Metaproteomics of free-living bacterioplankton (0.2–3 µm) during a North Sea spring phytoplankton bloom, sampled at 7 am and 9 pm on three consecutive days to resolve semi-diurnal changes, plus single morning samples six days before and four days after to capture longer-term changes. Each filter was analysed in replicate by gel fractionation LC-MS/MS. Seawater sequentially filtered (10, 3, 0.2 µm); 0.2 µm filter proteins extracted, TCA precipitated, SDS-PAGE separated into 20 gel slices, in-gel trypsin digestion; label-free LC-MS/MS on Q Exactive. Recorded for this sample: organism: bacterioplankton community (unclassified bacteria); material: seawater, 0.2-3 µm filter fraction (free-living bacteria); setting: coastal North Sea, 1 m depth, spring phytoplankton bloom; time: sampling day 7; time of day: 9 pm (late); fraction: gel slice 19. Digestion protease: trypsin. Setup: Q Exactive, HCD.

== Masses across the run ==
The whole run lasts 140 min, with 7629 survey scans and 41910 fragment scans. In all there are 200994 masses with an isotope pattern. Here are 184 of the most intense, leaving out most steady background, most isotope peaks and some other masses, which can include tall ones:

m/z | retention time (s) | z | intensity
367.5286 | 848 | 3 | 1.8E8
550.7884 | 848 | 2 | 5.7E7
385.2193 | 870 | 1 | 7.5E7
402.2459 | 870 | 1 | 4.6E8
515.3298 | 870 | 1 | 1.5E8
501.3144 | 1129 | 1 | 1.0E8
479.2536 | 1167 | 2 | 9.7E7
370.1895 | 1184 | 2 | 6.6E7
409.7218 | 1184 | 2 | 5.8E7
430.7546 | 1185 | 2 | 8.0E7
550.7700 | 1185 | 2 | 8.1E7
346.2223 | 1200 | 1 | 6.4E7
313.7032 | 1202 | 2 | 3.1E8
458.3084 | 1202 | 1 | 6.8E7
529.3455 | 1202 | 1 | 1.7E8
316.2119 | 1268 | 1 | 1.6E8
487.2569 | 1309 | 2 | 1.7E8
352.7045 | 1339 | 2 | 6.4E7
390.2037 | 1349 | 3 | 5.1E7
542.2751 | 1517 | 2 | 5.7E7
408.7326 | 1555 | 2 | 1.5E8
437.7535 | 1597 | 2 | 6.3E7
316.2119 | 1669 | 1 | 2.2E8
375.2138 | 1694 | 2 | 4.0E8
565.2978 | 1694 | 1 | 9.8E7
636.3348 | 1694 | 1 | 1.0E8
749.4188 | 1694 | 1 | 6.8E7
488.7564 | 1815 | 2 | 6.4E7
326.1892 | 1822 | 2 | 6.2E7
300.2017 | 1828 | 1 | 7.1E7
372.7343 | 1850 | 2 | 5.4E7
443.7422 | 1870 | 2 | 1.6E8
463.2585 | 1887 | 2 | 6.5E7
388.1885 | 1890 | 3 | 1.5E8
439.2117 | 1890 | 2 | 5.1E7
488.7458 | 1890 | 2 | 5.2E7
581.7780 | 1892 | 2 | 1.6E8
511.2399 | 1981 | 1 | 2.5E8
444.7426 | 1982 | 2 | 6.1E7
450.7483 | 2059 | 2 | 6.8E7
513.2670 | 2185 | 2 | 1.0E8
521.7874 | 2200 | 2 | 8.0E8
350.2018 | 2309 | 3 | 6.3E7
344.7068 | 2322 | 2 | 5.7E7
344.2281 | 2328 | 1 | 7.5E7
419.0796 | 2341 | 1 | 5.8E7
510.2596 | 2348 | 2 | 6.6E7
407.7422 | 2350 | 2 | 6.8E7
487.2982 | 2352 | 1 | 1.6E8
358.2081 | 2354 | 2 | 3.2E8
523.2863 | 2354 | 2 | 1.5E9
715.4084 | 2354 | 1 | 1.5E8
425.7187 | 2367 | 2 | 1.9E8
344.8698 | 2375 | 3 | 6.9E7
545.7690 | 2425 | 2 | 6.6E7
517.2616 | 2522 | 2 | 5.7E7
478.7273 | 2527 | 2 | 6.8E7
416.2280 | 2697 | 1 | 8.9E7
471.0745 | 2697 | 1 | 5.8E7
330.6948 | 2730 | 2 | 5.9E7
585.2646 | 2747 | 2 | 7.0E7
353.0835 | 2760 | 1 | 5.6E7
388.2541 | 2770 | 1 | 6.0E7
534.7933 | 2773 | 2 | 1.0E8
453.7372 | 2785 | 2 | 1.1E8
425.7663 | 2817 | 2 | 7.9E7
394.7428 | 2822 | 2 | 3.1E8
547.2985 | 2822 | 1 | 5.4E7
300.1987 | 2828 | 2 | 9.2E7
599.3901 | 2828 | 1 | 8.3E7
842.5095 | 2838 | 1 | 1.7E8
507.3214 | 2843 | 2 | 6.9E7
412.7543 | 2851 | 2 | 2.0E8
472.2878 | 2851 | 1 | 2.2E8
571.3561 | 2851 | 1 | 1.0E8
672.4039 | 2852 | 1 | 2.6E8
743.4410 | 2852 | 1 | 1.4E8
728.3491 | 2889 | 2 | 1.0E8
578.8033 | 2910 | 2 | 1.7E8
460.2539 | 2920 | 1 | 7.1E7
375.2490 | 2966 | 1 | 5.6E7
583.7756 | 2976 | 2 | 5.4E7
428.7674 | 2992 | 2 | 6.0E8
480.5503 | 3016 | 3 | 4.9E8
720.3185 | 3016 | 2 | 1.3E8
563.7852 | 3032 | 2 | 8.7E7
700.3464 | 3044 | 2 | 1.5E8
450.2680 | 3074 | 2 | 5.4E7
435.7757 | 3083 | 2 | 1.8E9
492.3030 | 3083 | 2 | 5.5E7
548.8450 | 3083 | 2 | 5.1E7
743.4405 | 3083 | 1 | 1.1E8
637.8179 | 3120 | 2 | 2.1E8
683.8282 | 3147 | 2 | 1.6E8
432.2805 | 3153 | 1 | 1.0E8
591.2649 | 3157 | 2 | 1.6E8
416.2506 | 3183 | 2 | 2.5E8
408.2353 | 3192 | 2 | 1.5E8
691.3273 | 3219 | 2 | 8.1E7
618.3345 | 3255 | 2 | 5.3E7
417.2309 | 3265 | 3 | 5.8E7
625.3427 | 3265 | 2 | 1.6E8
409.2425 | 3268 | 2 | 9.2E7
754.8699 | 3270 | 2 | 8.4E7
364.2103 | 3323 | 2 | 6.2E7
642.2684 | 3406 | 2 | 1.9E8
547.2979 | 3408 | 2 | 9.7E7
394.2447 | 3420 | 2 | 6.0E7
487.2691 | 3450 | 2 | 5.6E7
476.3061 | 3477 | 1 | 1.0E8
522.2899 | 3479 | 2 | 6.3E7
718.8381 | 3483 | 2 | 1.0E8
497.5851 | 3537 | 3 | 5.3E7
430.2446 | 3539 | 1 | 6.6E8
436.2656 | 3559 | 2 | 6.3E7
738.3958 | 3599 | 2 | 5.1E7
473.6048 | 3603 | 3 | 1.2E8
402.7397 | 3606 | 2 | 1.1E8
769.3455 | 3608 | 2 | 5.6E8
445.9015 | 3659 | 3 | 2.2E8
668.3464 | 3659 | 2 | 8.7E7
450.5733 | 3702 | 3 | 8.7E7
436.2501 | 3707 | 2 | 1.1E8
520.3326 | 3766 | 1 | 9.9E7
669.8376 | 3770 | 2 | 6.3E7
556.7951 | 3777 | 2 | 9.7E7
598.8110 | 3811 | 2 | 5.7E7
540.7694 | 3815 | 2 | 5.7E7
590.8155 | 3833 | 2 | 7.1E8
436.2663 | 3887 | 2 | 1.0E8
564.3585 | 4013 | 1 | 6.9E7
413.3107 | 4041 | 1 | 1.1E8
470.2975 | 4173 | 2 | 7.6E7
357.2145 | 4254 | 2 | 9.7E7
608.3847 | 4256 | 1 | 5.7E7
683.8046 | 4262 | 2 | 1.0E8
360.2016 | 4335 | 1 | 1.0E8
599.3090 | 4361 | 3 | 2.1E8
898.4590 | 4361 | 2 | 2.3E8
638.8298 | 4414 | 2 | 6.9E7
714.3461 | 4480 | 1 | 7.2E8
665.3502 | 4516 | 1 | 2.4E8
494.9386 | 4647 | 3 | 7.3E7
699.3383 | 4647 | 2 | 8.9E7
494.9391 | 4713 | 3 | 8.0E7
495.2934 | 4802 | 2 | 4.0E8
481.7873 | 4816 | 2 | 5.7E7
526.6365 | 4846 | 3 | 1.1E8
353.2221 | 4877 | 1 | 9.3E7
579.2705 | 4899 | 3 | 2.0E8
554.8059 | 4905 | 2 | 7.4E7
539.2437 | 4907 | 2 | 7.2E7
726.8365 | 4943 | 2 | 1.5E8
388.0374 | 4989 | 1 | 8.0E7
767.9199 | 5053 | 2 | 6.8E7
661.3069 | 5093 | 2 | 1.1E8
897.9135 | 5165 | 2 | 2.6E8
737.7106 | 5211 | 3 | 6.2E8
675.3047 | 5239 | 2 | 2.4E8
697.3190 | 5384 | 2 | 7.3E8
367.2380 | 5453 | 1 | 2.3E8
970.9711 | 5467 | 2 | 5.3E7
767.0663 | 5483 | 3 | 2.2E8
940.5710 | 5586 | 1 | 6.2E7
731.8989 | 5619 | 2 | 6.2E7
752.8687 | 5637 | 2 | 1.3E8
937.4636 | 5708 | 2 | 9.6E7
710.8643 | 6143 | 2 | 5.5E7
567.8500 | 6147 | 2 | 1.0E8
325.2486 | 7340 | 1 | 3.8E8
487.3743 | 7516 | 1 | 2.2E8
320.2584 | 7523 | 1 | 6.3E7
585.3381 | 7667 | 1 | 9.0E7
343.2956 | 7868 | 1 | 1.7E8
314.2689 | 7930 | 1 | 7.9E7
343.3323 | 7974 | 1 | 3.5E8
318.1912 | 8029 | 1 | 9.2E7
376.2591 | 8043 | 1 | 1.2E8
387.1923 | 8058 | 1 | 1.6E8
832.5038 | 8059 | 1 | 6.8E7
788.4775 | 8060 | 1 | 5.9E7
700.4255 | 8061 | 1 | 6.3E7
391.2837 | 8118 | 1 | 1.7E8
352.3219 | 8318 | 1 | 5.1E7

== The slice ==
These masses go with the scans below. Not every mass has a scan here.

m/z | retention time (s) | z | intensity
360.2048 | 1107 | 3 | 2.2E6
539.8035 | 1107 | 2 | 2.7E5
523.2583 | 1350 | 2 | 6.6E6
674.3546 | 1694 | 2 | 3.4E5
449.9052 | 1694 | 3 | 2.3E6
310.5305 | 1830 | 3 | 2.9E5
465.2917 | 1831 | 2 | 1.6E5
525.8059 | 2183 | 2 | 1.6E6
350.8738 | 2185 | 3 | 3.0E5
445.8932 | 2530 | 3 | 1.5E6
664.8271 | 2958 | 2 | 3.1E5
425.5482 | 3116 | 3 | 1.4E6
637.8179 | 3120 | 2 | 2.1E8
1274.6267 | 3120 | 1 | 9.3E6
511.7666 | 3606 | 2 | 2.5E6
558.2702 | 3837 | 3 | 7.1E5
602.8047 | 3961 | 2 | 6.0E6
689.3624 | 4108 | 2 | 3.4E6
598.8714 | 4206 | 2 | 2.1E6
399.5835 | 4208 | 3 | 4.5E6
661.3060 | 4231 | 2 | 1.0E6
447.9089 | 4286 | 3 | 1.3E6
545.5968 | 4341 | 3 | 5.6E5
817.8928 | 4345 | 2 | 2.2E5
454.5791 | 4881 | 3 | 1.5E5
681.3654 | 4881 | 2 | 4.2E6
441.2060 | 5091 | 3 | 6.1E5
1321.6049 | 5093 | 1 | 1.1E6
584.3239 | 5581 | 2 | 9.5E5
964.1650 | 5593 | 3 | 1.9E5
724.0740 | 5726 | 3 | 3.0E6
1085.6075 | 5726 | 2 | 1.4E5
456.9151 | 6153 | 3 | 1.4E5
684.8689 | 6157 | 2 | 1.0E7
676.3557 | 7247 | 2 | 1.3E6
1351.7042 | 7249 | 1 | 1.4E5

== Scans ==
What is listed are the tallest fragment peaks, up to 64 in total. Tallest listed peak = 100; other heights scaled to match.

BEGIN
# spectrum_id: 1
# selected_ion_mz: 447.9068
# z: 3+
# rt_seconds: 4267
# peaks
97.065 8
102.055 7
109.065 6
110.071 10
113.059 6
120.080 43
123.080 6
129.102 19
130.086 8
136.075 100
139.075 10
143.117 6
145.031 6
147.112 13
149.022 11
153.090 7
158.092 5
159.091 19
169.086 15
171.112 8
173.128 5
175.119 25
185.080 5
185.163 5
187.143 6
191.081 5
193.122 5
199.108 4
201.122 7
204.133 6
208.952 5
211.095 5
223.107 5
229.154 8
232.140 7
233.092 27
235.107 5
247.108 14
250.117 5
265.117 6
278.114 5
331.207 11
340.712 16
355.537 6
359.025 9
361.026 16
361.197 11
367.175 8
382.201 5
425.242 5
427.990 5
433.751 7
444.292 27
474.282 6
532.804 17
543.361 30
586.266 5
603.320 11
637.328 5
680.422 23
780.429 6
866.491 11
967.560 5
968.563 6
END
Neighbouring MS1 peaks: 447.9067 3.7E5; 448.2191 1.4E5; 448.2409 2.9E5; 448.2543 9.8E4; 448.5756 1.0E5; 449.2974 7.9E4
Proposed sequence: YNPTWHVIVGR
Estimated confidence: almost certain
Fragment assignments: 110.071 (imm H), 136.075 (imm Y), 158.092 (y1-NH3), 159.091 (imm W), 171.112 (internal-PT-CO), 175.119 (y1), 199.108 (internal-PT), 232.140 (y2), 250.117 (a2), 278.114 (b2), 331.207 (y3), 340.712 (y6²⁺), 355.537 (y9³⁺), 425.242 (y7-NH3²⁺), 433.751 (y7²⁺), 444.292 (y4), 532.804 (y9²⁺), 543.361 (y5), 680.422 (y6), 866.491 (y7), 967.560 (y8)

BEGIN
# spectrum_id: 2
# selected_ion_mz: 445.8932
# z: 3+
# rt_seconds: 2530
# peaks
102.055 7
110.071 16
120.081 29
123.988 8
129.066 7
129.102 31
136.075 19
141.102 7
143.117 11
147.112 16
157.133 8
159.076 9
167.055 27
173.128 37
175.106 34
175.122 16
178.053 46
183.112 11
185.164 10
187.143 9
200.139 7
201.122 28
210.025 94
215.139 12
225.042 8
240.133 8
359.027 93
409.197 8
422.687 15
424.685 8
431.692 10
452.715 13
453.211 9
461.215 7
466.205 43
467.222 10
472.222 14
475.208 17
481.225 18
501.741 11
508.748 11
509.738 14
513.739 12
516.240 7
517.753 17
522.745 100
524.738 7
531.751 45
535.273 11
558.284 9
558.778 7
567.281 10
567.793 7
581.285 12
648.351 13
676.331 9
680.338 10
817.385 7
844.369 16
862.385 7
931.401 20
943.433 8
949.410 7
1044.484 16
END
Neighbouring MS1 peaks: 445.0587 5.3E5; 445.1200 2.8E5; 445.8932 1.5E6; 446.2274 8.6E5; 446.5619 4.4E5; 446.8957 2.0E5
Proposed sequence: LSGGDHLHSGTVVG
Estimated confidence: almost certain
Fragment assignments: 110.071 (imm H), 173.128 (a2), 175.106 (y2), 183.112 (b2-H2O), 201.122 (b2), 240.133 (b3-H2O), 409.197 (b8²⁺), 452.715 (b9²⁺), 472.222 (b10-H2O²⁺), 481.225 (b10²⁺), 522.745 (b11-H2O²⁺), 531.751 (b11²⁺), 581.285 (b12²⁺), 680.338 (b7), 817.385 (b8), 943.433 (b10-H2O), 1044.484 (b11-H2O)

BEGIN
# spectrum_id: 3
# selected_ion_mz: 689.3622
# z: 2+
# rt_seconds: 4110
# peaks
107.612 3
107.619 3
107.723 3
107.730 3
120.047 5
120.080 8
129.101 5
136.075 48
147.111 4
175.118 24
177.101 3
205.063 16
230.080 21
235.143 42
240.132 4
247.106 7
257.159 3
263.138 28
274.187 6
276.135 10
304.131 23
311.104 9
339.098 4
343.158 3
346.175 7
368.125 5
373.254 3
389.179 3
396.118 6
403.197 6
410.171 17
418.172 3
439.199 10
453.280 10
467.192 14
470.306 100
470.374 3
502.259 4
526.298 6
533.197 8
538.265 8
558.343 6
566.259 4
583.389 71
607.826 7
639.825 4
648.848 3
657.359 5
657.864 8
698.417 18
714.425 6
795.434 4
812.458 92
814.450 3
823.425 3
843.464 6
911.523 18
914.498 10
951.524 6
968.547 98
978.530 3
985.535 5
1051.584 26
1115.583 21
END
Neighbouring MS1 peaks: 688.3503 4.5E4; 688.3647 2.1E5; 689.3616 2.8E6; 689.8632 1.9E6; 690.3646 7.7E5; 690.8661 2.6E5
Proposed sequence: VYM(ox)GVNDIPVVR
Estimated confidence: almost certain
Fragment assignments: 136.075 (imm Y), 175.118 (y1), 205.063 (internal-M(ox)G), 235.143 (a2), 257.159 (y2-NH3), 263.138 (b2), 274.187 (y2), 304.131 (internal-M(ox)GV), 311.104 (internal-YM(ox)), 343.158 (internal-NDI), 346.175 (b3-CH4SO), 368.125 (internal-YM(ox)G), 373.254 (y3), 403.197 (b4-CH4SO), 410.171 (b3), 418.172 (internal-M(ox)GVN), 439.199 (a4), 453.280 (y4-NH3), 467.192 (b4), 470.306 (y4), 502.259 (b5-CH4SO), 538.265 (a5), 566.259 (b5), 583.389 (y5), 607.826 (y11-CH4SO²⁺), 639.825 (y11²⁺), 657.359 (p-CH4SO²⁺), 657.864 (p-CH4SO²⁺ iso1), 698.417 (y6), 795.434 (y7-NH3), 812.458 (y7), 911.523 (y8), 951.524 (y9-NH3), 968.547 (y9), 1051.584 (y10-CH4SO), 1115.583 (y10)

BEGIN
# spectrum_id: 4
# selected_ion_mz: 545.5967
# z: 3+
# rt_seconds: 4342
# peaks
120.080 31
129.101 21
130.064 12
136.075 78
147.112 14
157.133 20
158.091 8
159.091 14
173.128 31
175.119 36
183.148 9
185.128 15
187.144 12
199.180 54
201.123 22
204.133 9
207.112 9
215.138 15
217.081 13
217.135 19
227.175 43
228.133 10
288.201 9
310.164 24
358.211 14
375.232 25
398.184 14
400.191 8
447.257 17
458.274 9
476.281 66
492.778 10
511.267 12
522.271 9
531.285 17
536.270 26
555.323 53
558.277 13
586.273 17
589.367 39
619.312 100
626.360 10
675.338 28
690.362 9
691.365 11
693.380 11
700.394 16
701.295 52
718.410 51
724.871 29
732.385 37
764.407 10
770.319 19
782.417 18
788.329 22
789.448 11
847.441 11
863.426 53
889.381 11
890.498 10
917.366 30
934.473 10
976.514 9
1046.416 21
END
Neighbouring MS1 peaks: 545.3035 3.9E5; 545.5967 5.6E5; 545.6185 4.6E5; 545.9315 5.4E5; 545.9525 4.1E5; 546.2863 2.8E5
Proposed sequence: REGGWDSEELTSLR
Estimated confidence: almost certain
Fragment assignments: 158.091 (y1-NH3), 159.091 (imm W), 175.119 (y1), 288.201 (y2), 358.211 (y3-NH3), 375.232 (y3), 400.191 (b4), 458.274 (y4-H2O), 476.281 (y4), 558.277 (a5), 586.273 (b5), 589.367 (y5), 700.394 (y6-H2O), 701.295 (b6), 718.410 (y6), 770.319 (b7-H2O), 788.329 (b7), 847.441 (y7), 889.381 (a8), 917.366 (b8), 934.473 (y8), 1046.416 (b9)
Another precursor seems to contribute: LHM(ox)LISAYAPLM(ox)SR, charge 3, m/z 545.62; its peaks: 398.184 (b3), 511.267 (b4), 522.271 (y4), 690.362 (y6), 782.417 (b7)

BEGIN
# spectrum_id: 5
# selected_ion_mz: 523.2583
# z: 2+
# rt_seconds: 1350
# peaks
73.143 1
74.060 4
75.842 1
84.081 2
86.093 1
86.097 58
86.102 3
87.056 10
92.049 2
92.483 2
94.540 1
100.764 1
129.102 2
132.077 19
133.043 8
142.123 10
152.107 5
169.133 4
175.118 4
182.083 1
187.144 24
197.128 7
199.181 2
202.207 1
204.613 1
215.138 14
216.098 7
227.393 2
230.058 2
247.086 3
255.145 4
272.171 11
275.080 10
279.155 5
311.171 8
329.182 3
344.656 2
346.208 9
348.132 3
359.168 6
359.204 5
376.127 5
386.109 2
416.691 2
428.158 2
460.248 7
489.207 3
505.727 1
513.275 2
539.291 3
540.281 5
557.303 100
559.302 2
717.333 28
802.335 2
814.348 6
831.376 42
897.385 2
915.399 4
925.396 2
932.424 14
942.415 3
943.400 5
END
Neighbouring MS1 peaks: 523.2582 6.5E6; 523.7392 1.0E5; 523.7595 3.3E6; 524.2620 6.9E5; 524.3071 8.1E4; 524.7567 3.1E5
Proposed sequence: LTNC(cam)PTSPR
Estimated confidence: almost certain
Fragment assignments: 74.060 (imm T), 86.097 (imm L/I), 87.056 (imm N), 133.043 (imm C(cam)), 175.118 (y1), 187.144 (a2), 197.128 (b2-H2O), 215.138 (b2), 216.098 (internal-TN), 247.086 (internal-NC(cam)-CO), 255.145 (y2-NH3), 272.171 (y2), 275.080 (internal-NC(cam)), 279.155 (y5²⁺), 311.171 (b3-H2O), 329.182 (b3), 359.168 (y6²⁺), 359.204 (y3), 376.127 (internal-TNC(cam)), 460.248 (y4), 489.207 (b4), 539.291 (y5-H2O), 540.281 (y5-NH3), 557.303 (y5), 717.333 (y6), 814.348 (y7-NH3), 831.376 (y7), 915.399 (y8-NH3), 932.424 (y8)

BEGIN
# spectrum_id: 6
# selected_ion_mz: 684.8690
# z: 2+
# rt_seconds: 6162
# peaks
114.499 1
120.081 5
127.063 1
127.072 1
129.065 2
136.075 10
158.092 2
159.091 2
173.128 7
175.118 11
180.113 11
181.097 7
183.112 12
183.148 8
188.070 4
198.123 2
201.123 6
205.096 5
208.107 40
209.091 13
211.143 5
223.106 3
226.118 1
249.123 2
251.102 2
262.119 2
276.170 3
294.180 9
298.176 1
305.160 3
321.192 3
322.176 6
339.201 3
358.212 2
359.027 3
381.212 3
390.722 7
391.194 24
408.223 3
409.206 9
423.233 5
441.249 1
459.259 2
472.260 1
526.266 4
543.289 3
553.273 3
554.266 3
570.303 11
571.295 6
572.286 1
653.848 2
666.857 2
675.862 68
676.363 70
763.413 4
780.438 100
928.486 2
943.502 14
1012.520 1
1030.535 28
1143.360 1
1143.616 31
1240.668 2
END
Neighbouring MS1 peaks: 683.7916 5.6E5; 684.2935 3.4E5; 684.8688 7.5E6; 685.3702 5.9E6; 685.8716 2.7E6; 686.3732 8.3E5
Proposed sequence: QPISYPIFTFR
Estimated confidence: almost certain
Fragment assignments: 120.081 (imm F), 136.075 (imm Y), 158.092 (y1-NH3), 173.128 (internal-IS-CO), 175.118 (y1), 183.112 (internal-IS-H2O), 183.148 (internal-PI-CO), 198.123 (a2), 201.123 (internal-IS), 208.107 (b2-H2O), 209.091 (b2-NH3), 211.143 (internal-PI), 223.106 (internal-SY-CO), 226.118 (b2), 249.123 (internal-FT), 251.102 (internal-SY), 298.176 (internal-PIS), 305.160 (y2-NH3), 321.192 (b3-H2O), 322.176 (b3-NH3), 339.201 (b3), 358.212 (internal-PIF), 390.722 (y6²⁺), 408.223 (b4-H2O), 409.206 (b4-NH3), 423.233 (y3), 459.259 (internal-PIFT), 553.273 (y4-NH3), 570.303 (y4), 675.862 (p-H2O²⁺), 676.363 (p-H2O²⁺ iso1), 763.413 (y6-NH3), 780.438 (y6), 928.486 (b8-H2O), 943.502 (y7), 1012.520 (y8-H2O), 1030.535 (y8), 1143.616 (y9), 1240.668 (y10)

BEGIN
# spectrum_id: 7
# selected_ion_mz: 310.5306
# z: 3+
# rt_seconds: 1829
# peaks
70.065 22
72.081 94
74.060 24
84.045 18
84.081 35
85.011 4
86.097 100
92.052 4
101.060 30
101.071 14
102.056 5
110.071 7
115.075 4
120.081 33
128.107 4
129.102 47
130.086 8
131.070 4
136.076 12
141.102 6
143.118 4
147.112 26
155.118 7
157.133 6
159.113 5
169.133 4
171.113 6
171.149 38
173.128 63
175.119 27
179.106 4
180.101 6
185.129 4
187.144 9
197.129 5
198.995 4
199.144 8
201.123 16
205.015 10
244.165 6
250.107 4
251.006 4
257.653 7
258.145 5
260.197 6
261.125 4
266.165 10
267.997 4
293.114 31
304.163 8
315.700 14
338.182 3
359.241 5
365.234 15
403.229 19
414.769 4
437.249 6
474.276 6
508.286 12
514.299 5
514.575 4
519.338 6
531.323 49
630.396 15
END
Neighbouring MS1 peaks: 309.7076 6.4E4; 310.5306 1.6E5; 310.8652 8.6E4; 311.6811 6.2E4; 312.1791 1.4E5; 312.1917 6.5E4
Proposed sequence: TVVVKVER
Estimated confidence: almost certain
Fragment assignments: 72.081 (imm V), 74.060 (a1), 84.045 (imm E-H2O), 84.081 (imm K-NH3), 102.056 (imm E), 173.128 (a2), 175.119 (y1), 201.123 (b2), 257.653 (y4-NH3²⁺), 266.165 (y4²⁺), 304.163 (y2), 315.700 (y5²⁺), 365.234 (y6²⁺), 403.229 (y3), 414.769 (y7²⁺), 514.299 (y4-NH3), 531.323 (y4), 630.396 (y5)

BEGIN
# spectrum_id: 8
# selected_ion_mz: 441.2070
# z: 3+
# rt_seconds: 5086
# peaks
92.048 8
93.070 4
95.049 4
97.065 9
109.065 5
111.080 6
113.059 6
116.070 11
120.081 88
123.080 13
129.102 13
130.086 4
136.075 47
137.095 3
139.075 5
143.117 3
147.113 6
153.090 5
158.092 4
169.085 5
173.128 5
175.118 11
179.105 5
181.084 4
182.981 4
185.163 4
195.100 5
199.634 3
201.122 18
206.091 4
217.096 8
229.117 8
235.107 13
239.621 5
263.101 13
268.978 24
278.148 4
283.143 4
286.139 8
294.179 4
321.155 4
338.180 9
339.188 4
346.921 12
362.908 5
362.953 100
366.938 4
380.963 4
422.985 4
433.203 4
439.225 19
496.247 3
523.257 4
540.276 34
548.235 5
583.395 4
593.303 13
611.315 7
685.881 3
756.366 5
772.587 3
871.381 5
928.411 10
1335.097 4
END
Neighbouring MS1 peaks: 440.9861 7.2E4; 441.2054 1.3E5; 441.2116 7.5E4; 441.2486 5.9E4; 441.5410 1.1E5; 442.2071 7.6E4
Proposed sequence: FDLGDYATTYR
Estimated confidence: almost certain
Fragment assignments: 120.081 (imm F), 136.075 (imm Y), 158.092 (y1-NH3), 175.118 (y1), 201.122 (internal-DL-CO), 229.117 (internal-DL), 235.107 (a2), 263.101 (b2), 286.139 (internal-DLG), 321.155 (y2-NH3), 338.180 (y2), 433.203 (b4), 439.225 (y3), 523.257 (y4-NH3), 540.276 (y4), 548.235 (b5), 593.303 (y5-H2O), 611.315 (y5), 756.366 (y6-H2O), 871.381 (y7-H2O), 928.411 (y8-H2O)

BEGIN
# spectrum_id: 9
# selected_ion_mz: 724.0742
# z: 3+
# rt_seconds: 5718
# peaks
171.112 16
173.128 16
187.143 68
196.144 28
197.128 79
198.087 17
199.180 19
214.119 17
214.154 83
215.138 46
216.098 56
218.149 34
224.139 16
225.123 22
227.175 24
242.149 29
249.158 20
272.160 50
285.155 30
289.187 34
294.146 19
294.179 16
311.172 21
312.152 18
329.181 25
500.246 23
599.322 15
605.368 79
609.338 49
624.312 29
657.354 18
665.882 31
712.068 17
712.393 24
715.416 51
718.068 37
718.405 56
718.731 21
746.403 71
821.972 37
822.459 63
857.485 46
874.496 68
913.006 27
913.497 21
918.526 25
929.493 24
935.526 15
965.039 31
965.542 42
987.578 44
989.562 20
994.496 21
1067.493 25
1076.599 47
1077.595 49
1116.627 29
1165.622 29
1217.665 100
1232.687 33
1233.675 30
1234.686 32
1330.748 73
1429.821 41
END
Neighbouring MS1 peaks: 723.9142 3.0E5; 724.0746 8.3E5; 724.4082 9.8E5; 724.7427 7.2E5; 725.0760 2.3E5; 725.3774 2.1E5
Proposed sequence: QLSQANVVITEIKNE(me)TVAAK
Estimated confidence: highly likely
Fragment assignments: 171.112 (internal-VA), 187.143 (internal-IT-CO), 197.128 (internal-IT-H2O), 198.087 (internal-SQ-H2O), 214.119 (internal-NV), 214.154 (a2), 215.138 (internal-IT), 216.098 (internal-SQ), 218.149 (y2), 224.139 (b2-H2O), 225.123 (b2-NH3), 242.149 (b2), 272.160 (y3-NH3), 285.155 (internal-ANV), 289.187 (y3), 311.172 (b3-H2O), 312.152 (b3-NH3), 329.181 (b3), 609.338 (y11²⁺), 624.312 (b6-H2O), 665.882 (y12²⁺), 715.416 (y13²⁺), 718.068 (p-H2O³⁺), 718.405 (p-NH3³⁺), 746.403 (y7), 821.972 (y15²⁺), 857.485 (y16²⁺), 874.496 (y8), 913.006 (y17-NH3²⁺), 935.526 (b9-H2O), 965.039 (y18²⁺), 965.542 (y18²⁺ iso1), 987.578 (y9), 1116.627 (y10), 1165.622 (b11-H2O), 1217.665 (y11), 1330.748 (y12), 1429.821 (y13)

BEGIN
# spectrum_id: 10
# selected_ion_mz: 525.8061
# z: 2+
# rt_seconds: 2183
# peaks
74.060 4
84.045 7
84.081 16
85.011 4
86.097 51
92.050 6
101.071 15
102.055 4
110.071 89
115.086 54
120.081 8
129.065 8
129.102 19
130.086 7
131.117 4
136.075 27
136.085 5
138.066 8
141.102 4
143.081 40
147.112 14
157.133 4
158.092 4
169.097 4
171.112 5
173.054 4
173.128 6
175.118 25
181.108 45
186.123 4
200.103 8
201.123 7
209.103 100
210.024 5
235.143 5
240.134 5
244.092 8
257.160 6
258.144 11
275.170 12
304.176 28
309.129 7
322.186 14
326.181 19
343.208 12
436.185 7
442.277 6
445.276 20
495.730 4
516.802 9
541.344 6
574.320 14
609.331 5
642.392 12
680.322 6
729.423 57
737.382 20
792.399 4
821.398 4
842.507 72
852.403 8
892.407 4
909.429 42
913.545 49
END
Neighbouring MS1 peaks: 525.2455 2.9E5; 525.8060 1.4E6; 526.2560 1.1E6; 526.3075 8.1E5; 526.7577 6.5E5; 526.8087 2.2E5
Proposed sequence: HAISTVVPAR
Estimated confidence: almost certain
Fragment assignments: 74.060 (imm T), 86.097 (imm L/I), 110.071 (imm H), 141.102 (internal-PA-CO), 158.092 (y1-NH3), 169.097 (internal-PA), 173.128 (internal-IS-CO), 175.118 (y1), 181.108 (a2), 201.123 (internal-IS), 209.103 (b2), 304.176 (b3-H2O), 322.186 (b3), 326.181 (y3-NH3), 343.208 (y3), 442.277 (y4), 516.802 (p-H2O²⁺), 541.344 (y5), 609.331 (b6), 642.392 (y6), 729.423 (y7), 842.507 (y8), 913.545 (y9)

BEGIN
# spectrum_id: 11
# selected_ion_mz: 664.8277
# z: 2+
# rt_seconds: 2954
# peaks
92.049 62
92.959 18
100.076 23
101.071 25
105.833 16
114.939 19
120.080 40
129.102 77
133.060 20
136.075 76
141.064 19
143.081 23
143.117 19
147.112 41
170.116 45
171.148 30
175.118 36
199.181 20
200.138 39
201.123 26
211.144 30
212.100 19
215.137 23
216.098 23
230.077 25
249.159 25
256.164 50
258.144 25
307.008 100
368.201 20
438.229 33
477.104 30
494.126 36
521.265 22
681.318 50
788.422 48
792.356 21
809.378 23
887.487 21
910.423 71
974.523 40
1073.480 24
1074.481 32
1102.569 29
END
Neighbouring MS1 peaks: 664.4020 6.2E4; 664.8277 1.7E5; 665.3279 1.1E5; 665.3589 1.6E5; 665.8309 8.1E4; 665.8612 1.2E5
Proposed sequence: AALYTQAGDYQK
Estimated confidence: almost certain
Fragment assignments: 101.071 (imm Q), 129.102 (y1-H2O), 136.075 (imm Y), 143.081 (b2), 147.112 (y1), 256.164 (b3), 258.144 (y2-NH3), 438.229 (y3), 681.318 (y6), 792.356 (y7-NH3), 809.378 (y7), 910.423 (y8), 1073.480 (y9)

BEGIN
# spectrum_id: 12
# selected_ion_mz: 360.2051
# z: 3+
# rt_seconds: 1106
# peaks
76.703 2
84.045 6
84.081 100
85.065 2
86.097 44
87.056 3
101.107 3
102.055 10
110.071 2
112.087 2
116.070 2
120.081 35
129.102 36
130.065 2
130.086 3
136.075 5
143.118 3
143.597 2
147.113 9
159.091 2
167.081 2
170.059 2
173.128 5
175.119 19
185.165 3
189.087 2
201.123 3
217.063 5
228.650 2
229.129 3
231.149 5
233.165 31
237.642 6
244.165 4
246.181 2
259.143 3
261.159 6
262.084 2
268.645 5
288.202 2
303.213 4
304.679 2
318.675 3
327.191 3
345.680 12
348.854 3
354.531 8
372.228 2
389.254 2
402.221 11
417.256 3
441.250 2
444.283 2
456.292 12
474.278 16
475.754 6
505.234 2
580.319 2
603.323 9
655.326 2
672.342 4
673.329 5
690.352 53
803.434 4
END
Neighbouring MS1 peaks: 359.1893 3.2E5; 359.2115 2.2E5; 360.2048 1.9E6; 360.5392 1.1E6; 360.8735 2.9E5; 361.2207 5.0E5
Proposed sequence: KFISEGNKR
Estimated confidence: almost certain
Fragment assignments: 84.045 (imm E-H2O), 84.081 (imm K-NH3), 86.097 (imm L/I), 87.056 (imm N), 101.107 (a1), 102.055 (imm E), 112.087 (imm R-NH3), 120.081 (imm F), 143.597 (y2-NH3²⁺), 173.128 (internal-IS-CO), 175.119 (y1), 201.123 (internal-IS), 229.129 (y4-NH3²⁺), 233.165 (internal-FI-CO), 237.642 (y4²⁺), 259.143 (b2-NH3), 261.159 (internal-FI), 303.213 (y2), 345.680 (y6²⁺), 354.531 (p-NH3³⁺), 372.228 (b3-NH3), 389.254 (b3), 402.221 (y7²⁺), 417.256 (y3), 474.278 (y4), 475.754 (y8²⁺), 603.323 (y5), 672.342 (y6-H2O), 673.329 (y6-NH3), 690.352 (y6), 803.434 (y7)

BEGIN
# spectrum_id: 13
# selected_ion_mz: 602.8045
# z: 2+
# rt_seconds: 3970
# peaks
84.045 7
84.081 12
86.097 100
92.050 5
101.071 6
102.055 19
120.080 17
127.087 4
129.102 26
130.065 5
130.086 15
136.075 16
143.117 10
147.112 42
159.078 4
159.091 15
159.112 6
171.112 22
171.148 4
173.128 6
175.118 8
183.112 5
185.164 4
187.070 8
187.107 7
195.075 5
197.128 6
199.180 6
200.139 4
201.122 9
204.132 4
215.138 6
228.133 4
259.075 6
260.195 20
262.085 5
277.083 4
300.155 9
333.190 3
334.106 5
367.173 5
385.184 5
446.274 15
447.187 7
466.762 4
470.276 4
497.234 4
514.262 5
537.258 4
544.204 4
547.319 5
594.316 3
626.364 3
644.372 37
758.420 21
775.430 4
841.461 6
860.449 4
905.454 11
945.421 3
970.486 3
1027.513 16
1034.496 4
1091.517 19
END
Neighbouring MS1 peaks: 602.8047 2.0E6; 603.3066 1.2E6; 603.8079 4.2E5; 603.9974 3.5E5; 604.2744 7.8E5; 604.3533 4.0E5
Proposed sequence: none found

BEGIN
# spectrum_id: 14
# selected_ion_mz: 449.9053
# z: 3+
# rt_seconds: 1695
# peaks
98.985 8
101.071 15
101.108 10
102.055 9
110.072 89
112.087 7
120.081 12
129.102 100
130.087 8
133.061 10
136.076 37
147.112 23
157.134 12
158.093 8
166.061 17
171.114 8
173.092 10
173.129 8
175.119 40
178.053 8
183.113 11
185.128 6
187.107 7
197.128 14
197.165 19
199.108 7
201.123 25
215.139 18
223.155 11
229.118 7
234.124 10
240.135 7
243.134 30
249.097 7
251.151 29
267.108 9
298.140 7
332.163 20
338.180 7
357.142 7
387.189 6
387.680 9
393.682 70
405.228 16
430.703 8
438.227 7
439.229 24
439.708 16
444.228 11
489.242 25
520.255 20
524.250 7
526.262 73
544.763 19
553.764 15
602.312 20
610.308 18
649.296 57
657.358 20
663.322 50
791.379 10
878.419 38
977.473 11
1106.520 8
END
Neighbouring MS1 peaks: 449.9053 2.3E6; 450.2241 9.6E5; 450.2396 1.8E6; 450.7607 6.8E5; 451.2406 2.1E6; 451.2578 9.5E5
Proposed sequence: KIEVSQHSTYR
Estimated confidence: almost certain
Fragment assignments: 101.071 (imm Q), 101.108 (a1), 102.055 (imm E), 110.072 (imm H), 112.087 (imm R-NH3), 136.076 (imm Y), 158.093 (y1-NH3), 175.119 (y1), 187.107 (internal-VS), 201.123 (internal-EV-CO), 215.139 (internal-IE-CO), 229.118 (internal-EV), 243.134 (internal-IE), 332.163 (y5²⁺), 338.180 (y2), 387.189 (y6-H2O²⁺), 387.680 (y6-NH3²⁺), 430.703 (y7-H2O²⁺), 439.229 (y3), 439.708 (y7²⁺), 444.228 (p-NH3³⁺), 489.242 (y8²⁺), 526.262 (y4), 544.763 (y9-H2O²⁺), 553.764 (y9²⁺), 610.308 (y10²⁺), 663.322 (y5), 791.379 (y6), 878.419 (y7), 977.473 (y8), 1106.520 (y9)

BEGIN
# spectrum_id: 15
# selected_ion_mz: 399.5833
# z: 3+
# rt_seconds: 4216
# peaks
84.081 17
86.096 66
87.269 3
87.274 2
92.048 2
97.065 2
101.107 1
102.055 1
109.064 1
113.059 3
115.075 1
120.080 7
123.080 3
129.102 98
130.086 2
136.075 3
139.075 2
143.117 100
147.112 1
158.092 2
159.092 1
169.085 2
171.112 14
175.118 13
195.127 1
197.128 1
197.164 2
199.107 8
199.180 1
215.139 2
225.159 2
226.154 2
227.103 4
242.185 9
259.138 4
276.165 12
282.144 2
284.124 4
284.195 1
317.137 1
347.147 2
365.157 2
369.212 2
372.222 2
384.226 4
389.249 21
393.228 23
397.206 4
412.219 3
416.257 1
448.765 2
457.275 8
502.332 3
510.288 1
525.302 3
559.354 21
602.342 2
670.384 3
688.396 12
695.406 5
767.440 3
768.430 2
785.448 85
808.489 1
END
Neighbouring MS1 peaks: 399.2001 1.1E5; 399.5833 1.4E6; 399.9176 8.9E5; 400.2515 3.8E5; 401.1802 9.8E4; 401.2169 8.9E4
Proposed sequence: AVLKPEGLLTR
Estimated confidence: almost certain
Fragment assignments: 84.081 (imm K-NH3), 86.096 (imm L/I), 101.107 (imm K), 102.055 (imm E), 143.117 (a2), 158.092 (y1-NH3), 171.112 (b2), 175.118 (y1), 195.127 (y3²⁺), 197.128 (internal-LT-H2O), 199.107 (internal-PE-CO), 215.139 (internal-LT), 226.154 (internal-KP), 227.103 (internal-PE), 242.185 (internal-LK), 259.138 (y2-NH3), 276.165 (y2), 284.124 (internal-PEG), 284.195 (b3), 372.222 (y3-NH3), 384.226 (y7-H2O²⁺), 389.249 (y3), 393.228 (y7²⁺), 397.206 (internal-PEGL), 412.219 (internal-KPEG), 448.765 (y8-NH3²⁺), 457.275 (y8²⁺), 502.332 (y4), 510.288 (internal-PEGLL), 559.354 (y5), 670.384 (y6-H2O), 688.396 (y6), 695.406 (b7), 767.440 (y7-H2O), 785.448 (y7), 808.489 (b8)

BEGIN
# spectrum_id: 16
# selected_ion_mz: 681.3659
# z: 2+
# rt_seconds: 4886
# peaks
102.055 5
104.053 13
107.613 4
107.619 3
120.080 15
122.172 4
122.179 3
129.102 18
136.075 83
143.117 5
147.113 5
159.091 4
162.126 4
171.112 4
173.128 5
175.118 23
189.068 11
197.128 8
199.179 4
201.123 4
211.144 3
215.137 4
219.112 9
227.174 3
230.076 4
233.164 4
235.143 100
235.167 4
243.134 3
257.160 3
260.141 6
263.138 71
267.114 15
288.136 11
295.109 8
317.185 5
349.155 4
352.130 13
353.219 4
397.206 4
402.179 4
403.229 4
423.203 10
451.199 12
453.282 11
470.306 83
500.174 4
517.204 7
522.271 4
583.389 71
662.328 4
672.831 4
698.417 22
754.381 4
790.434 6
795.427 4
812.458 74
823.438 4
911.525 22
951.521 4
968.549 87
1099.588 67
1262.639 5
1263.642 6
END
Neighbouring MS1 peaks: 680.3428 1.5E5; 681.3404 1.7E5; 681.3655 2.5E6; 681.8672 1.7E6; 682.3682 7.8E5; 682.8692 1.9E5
Against scan 3, this peptide measures about 15.99 Da lighter. The peaks in common include scan 3's b2, y1, y4, y5, y6, y7, y8 and y9. Moved by the same mass: scan 3's b4 to 451.199, y10 to 1099.588.
Proposed sequence: VYMGVNDIPVVR
Estimated confidence: almost certain
Fragment assignments: 104.053 (imm M), 136.075 (imm Y), 175.118 (y1), 189.068 (internal-MG), 197.128 (internal-PV), 211.144 (internal-IP), 230.076 (internal-ND), 235.143 (a2), 257.160 (y2-NH3), 263.138 (b2), 267.114 (internal-YM-CO), 288.136 (internal-MGV), 295.109 (internal-YM), 352.130 (internal-YMG), 402.179 (internal-MGVN), 423.203 (a4), 451.199 (b4), 453.282 (y4-NH3), 470.306 (y4), 583.389 (y5), 698.417 (y6), 795.427 (y7-NH3), 812.458 (y7), 911.525 (y8), 951.521 (y9-NH3), 968.549 (y9), 1099.588 (y10), 1262.639 (y11), 1263.642 (y11 iso1)

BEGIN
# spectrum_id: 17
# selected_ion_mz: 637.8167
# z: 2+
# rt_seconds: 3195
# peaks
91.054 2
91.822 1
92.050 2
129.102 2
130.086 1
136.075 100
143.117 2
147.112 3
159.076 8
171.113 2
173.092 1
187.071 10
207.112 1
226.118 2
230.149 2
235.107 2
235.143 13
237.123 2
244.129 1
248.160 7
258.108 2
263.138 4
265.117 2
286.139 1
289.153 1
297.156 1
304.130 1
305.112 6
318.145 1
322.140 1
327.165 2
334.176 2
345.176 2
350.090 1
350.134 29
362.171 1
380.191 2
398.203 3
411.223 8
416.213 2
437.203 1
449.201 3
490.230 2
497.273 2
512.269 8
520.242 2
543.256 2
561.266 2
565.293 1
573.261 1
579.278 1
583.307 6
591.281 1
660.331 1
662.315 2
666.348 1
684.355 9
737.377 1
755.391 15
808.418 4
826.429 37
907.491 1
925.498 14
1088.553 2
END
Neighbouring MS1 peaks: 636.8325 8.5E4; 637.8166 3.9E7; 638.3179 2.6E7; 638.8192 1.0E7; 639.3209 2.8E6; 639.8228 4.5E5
Proposed sequence: DAYVAATATYTK
Estimated confidence: almost certain
Fragment assignments: 129.102 (y1-H2O), 130.086 (y1-NH3), 136.075 (imm Y), 143.117 (internal-VA-CO), 147.112 (y1), 159.076 (a2), 171.113 (internal-VA), 173.092 (internal-AT), 187.071 (b2), 207.112 (internal-AY-CO), 226.118 (internal-AAT-H2O), 230.149 (y2-H2O), 235.107 (internal-AY), 235.143 (internal-YV-CO), 237.123 (internal-TY-CO), 244.129 (internal-AAT), 248.160 (y2), 263.138 (internal-YV), 265.117 (internal-TY), 322.140 (a3), 334.176 (internal-AYV), 345.176 (internal-ATAT), 350.134 (b3), 411.223 (y3), 437.203 (internal-TATY), 449.201 (b4), 512.269 (y4), 520.242 (b5), 565.293 (y5-H2O), 573.261 (b6-H2O), 583.307 (y5), 591.281 (b6), 666.348 (y6-H2O), 684.355 (y6), 737.377 (y7-H2O), 755.391 (y7), 808.418 (y8-H2O), 826.429 (y8), 907.491 (y9-H2O), 925.498 (y9), 1088.553 (y10)

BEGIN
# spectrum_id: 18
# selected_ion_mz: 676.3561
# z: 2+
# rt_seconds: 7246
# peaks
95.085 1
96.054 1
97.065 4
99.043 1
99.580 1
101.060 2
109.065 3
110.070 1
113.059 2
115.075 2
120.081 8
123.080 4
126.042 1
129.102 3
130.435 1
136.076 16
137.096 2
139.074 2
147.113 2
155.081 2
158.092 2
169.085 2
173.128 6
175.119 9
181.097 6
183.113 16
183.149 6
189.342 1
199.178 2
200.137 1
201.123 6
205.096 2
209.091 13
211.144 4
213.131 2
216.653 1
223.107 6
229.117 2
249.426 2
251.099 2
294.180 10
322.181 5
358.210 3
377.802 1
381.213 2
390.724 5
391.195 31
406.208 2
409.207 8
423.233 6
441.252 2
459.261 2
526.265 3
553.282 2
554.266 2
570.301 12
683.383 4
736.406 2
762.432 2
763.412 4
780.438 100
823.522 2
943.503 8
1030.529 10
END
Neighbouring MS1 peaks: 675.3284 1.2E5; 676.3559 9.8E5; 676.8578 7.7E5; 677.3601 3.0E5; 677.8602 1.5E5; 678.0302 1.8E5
Relative to scan 6, the neutral mass is about 17.03 Da lighter. Recurring here: that scan's y1, y3, y4, y6, y6²⁺ and y7. Moved by the same mass: scan 6's b2 to 209.091.
Proposed sequence: (pyro)-QPISYPIFTFR
Estimated confidence: almost certain
Fragment assignments: 120.081 (imm F), 136.076 (imm Y), 158.092 (y1-NH3), 173.128 (internal-IS-CO), 175.119 (y1), 181.097 (a2), 183.113 (internal-IS-H2O), 183.149 (internal-PI-CO), 201.123 (internal-IS), 209.091 (b2), 211.144 (internal-PI), 294.180 (a3), 358.210 (internal-PIF), 381.213 (a4), 390.724 (y6²⁺), 391.195 (b4-H2O), 406.208 (y3-NH3), 409.207 (b4), 423.233 (y3), 459.261 (internal-PIFT), 553.282 (y4-NH3), 554.266 (b5-H2O), 570.301 (y4), 683.383 (y5), 762.432 (y6-H2O), 763.412 (y6-NH3), 780.438 (y6), 943.503 (y7), 1030.529 (b9)

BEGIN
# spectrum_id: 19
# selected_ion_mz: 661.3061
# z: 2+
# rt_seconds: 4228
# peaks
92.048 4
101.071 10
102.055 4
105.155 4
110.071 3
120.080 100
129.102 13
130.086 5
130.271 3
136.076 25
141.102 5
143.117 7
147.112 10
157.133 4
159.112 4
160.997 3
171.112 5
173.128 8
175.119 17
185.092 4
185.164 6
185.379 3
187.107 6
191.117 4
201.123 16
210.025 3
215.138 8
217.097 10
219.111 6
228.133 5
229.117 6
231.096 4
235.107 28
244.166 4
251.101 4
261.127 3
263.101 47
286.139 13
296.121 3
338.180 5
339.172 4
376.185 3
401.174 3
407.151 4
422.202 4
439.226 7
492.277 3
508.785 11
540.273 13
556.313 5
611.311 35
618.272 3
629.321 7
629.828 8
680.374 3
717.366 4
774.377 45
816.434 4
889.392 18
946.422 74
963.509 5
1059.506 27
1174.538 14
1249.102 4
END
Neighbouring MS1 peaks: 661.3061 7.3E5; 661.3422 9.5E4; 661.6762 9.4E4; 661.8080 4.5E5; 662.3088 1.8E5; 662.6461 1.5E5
The same neutral mass as scan 8, at another charge, but 14 min earlier. The peaks in common include that scan's b2, y1, y2, y3, y4 and y5.
Proposed sequence: FDLGDYATTYR
Estimated confidence: almost certain
Fragment assignments: 120.080 (imm F), 136.076 (imm Y), 143.117 (internal-LG-CO), 171.112 (internal-LG), 175.119 (y1), 201.123 (internal-DL-CO), 229.117 (internal-DL), 235.107 (a2), 263.101 (b2), 286.139 (internal-DLG), 338.180 (y2), 376.185 (b3), 407.151 (internal-GDYA), 422.202 (y3-NH3), 439.226 (y3), 540.273 (y4), 611.311 (y5), 774.377 (y6), 889.392 (y7), 946.422 (y8), 1059.506 (y9), 1174.538 (y10)

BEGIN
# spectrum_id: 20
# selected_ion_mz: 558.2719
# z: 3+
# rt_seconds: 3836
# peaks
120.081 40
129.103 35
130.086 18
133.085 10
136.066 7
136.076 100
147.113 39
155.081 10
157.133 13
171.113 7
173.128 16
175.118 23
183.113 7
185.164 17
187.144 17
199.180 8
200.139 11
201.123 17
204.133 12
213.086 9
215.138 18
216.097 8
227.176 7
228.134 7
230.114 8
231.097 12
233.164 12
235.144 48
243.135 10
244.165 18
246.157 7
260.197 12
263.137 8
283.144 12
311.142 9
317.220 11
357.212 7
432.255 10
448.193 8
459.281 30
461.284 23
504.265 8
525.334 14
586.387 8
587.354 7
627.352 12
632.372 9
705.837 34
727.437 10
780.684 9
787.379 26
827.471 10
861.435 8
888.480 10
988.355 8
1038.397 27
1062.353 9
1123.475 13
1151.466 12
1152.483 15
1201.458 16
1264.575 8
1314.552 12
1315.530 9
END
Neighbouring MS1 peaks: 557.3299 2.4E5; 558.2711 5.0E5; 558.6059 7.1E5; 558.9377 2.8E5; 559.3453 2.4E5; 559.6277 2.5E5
Proposed sequence: VYYDRDC(cam)DVNLIK
Estimated confidence: almost certain
Fragment assignments: 129.103 (y1-H2O), 130.086 (y1-NH3), 136.076 (imm Y), 147.113 (y1), 187.144 (y3²⁺), 235.144 (a2), 244.165 (y4²⁺), 260.197 (y2), 263.137 (b2), 586.387 (y5), 705.837 (y11²⁺), 787.379 (y12²⁺), 861.435 (y7)

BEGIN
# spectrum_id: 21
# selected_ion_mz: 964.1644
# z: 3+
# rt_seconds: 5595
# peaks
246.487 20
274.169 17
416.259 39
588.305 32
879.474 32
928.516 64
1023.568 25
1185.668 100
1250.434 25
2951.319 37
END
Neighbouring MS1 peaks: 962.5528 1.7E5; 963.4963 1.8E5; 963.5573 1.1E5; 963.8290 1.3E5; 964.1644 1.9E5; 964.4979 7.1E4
Proposed sequence: EQLTNFESKATLN(deam)EVGTVLQVGDGIAR
Estimated confidence: less likely
Close rivals: EQLTN(deam)FESKATLNEVGTVLQVGDGIAR (less likely); EQ(deam)LTNFESKATLNEVGTVLQVGDGIAR (less likely)
Fragment assignments (first sequence): 416.259 (y4), 588.305 (y6), 928.516 (y9), 1185.668 (y12)

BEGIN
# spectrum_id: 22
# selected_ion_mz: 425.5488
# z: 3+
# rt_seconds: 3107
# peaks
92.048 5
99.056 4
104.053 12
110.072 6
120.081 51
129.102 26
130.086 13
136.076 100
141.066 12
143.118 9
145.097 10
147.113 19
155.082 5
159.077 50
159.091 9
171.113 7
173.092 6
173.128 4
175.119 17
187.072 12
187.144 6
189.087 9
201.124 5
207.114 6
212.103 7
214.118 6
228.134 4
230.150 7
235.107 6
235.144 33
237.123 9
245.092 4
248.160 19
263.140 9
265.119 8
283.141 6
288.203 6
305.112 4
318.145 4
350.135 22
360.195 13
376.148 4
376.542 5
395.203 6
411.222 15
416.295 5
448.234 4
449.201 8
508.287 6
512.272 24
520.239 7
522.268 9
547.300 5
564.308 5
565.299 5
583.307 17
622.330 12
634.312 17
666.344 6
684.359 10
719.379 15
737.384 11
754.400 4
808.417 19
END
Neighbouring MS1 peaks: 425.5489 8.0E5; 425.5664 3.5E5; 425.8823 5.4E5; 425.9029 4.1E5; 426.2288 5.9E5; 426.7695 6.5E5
Same neutral mass as scan 17, in a different charge state. Shared peaks include that scan's b4, b5, y1, y2, y3, y4, y5 and y6.
Proposed sequence: DAYVAATATYTK
Estimated confidence: almost certain
Fragment assignments: 129.102 (y1-H2O), 130.086 (y1-NH3), 136.076 (imm Y), 143.118 (internal-VA-CO), 145.097 (internal-AT-CO), 147.113 (y1), 155.082 (internal-AT-H2O), 159.077 (a2), 171.113 (internal-VA), 173.092 (internal-AT), 187.072 (b2), 207.114 (internal-AY-CO), 230.150 (y2-H2O), 235.107 (internal-AY), 235.144 (internal-YV-CO), 237.123 (internal-TY-CO), 248.160 (y2), 263.140 (internal-YV), 265.119 (internal-TY), 350.135 (b3), 411.222 (y3), 449.201 (b4), 512.272 (y4), 520.239 (b5), 565.299 (y5-H2O), 583.307 (y5), 666.344 (y6-H2O), 684.359 (y6), 737.384 (y7-H2O), 808.417 (y8-H2O)

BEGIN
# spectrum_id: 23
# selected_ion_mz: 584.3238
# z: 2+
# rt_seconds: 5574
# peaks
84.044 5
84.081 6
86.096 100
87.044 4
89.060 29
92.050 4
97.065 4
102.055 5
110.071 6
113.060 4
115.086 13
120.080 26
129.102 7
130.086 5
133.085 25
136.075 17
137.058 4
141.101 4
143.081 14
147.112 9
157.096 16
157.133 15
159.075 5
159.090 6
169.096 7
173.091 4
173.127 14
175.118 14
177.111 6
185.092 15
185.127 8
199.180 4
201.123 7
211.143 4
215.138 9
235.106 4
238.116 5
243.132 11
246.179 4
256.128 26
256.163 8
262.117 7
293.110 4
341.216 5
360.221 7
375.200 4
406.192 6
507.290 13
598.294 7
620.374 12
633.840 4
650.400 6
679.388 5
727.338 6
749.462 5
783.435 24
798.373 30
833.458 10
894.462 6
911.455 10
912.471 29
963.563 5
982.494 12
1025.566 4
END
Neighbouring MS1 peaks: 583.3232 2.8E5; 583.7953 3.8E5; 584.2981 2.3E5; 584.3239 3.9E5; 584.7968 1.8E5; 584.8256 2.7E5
Proposed sequence: AAIEYLFNVK
Estimated confidence: almost certain
Fragment assignments: 84.044 (imm E-H2O), 84.081 (imm K-NH3), 86.096 (imm L/I), 102.055 (imm E), 115.086 (a2), 120.080 (imm F), 129.102 (y1-H2O), 130.086 (y1-NH3), 136.075 (imm Y), 143.081 (b2), 147.112 (y1), 157.133 (internal-AI-CO), 185.127 (internal-AI), 215.138 (internal-IE-CO), 243.132 (internal-IE), 246.179 (y2), 256.163 (b3), 262.117 (internal-FN), 293.110 (internal-EY), 360.221 (y3), 375.200 (internal-LFN), 406.192 (internal-IEY), 507.290 (y4), 620.374 (y5), 783.435 (y6), 894.462 (y7-H2O), 912.471 (y7), 1025.566 (y8)

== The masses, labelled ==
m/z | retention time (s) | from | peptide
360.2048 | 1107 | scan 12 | KFISEGNKR
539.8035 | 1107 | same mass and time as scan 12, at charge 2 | KFISEGNKR
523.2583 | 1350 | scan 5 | LTNC(cam)PTSPR
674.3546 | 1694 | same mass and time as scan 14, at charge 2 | KIEVSQHSTYR
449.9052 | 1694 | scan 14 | KIEVSQHSTYR
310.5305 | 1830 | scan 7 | TVVVKVER
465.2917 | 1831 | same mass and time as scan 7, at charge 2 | TVVVKVER
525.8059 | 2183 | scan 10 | HAISTVVPAR
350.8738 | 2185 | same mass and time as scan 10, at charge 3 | HAISTVVPAR
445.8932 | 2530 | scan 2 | LSGGDHLHSGTVVG
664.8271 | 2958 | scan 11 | AALYTQAGDYQK
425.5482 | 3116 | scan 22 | DAYVAATATYTK
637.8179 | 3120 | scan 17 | DAYVAATATYTK
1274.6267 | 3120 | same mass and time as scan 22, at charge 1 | DAYVAATATYTK
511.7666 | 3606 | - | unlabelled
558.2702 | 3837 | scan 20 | VYYDRDC(cam)DVNLIK
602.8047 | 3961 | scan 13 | unlabelled
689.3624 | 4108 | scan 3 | VYM(ox)GVNDIPVVR
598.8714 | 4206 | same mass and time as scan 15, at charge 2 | AVLKPEGLLTR
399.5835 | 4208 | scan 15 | AVLKPEGLLTR
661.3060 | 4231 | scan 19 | FDLGDYATTYR
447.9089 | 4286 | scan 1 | YNPTWHVIVGR
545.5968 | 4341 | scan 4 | REGGWDSEELTSLR
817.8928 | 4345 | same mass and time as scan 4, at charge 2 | REGGWDSEELTSLR
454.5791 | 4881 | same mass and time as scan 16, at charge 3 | VYMGVNDIPVVR
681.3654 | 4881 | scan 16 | VYMGVNDIPVVR
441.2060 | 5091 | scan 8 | FDLGDYATTYR
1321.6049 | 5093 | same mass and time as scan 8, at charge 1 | FDLGDYATTYR
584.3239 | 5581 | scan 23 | AAIEYLFNVK
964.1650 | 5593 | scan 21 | EQLTNFESKATLN(deam)EVGTVLQVGDGIAR (only a guess)
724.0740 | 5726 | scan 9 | QLSQANVVITEIKNE(me)TVAAK
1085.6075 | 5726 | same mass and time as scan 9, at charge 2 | QLSQANVVITEIKNE(me)TVAAK
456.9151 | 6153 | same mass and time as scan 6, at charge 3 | QPISYPIFTFR
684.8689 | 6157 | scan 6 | QPISYPIFTFR
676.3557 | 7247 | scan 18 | (pyro)-QPISYPIFTFR
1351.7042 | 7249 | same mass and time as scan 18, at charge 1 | (pyro)-QPISYPIFTFR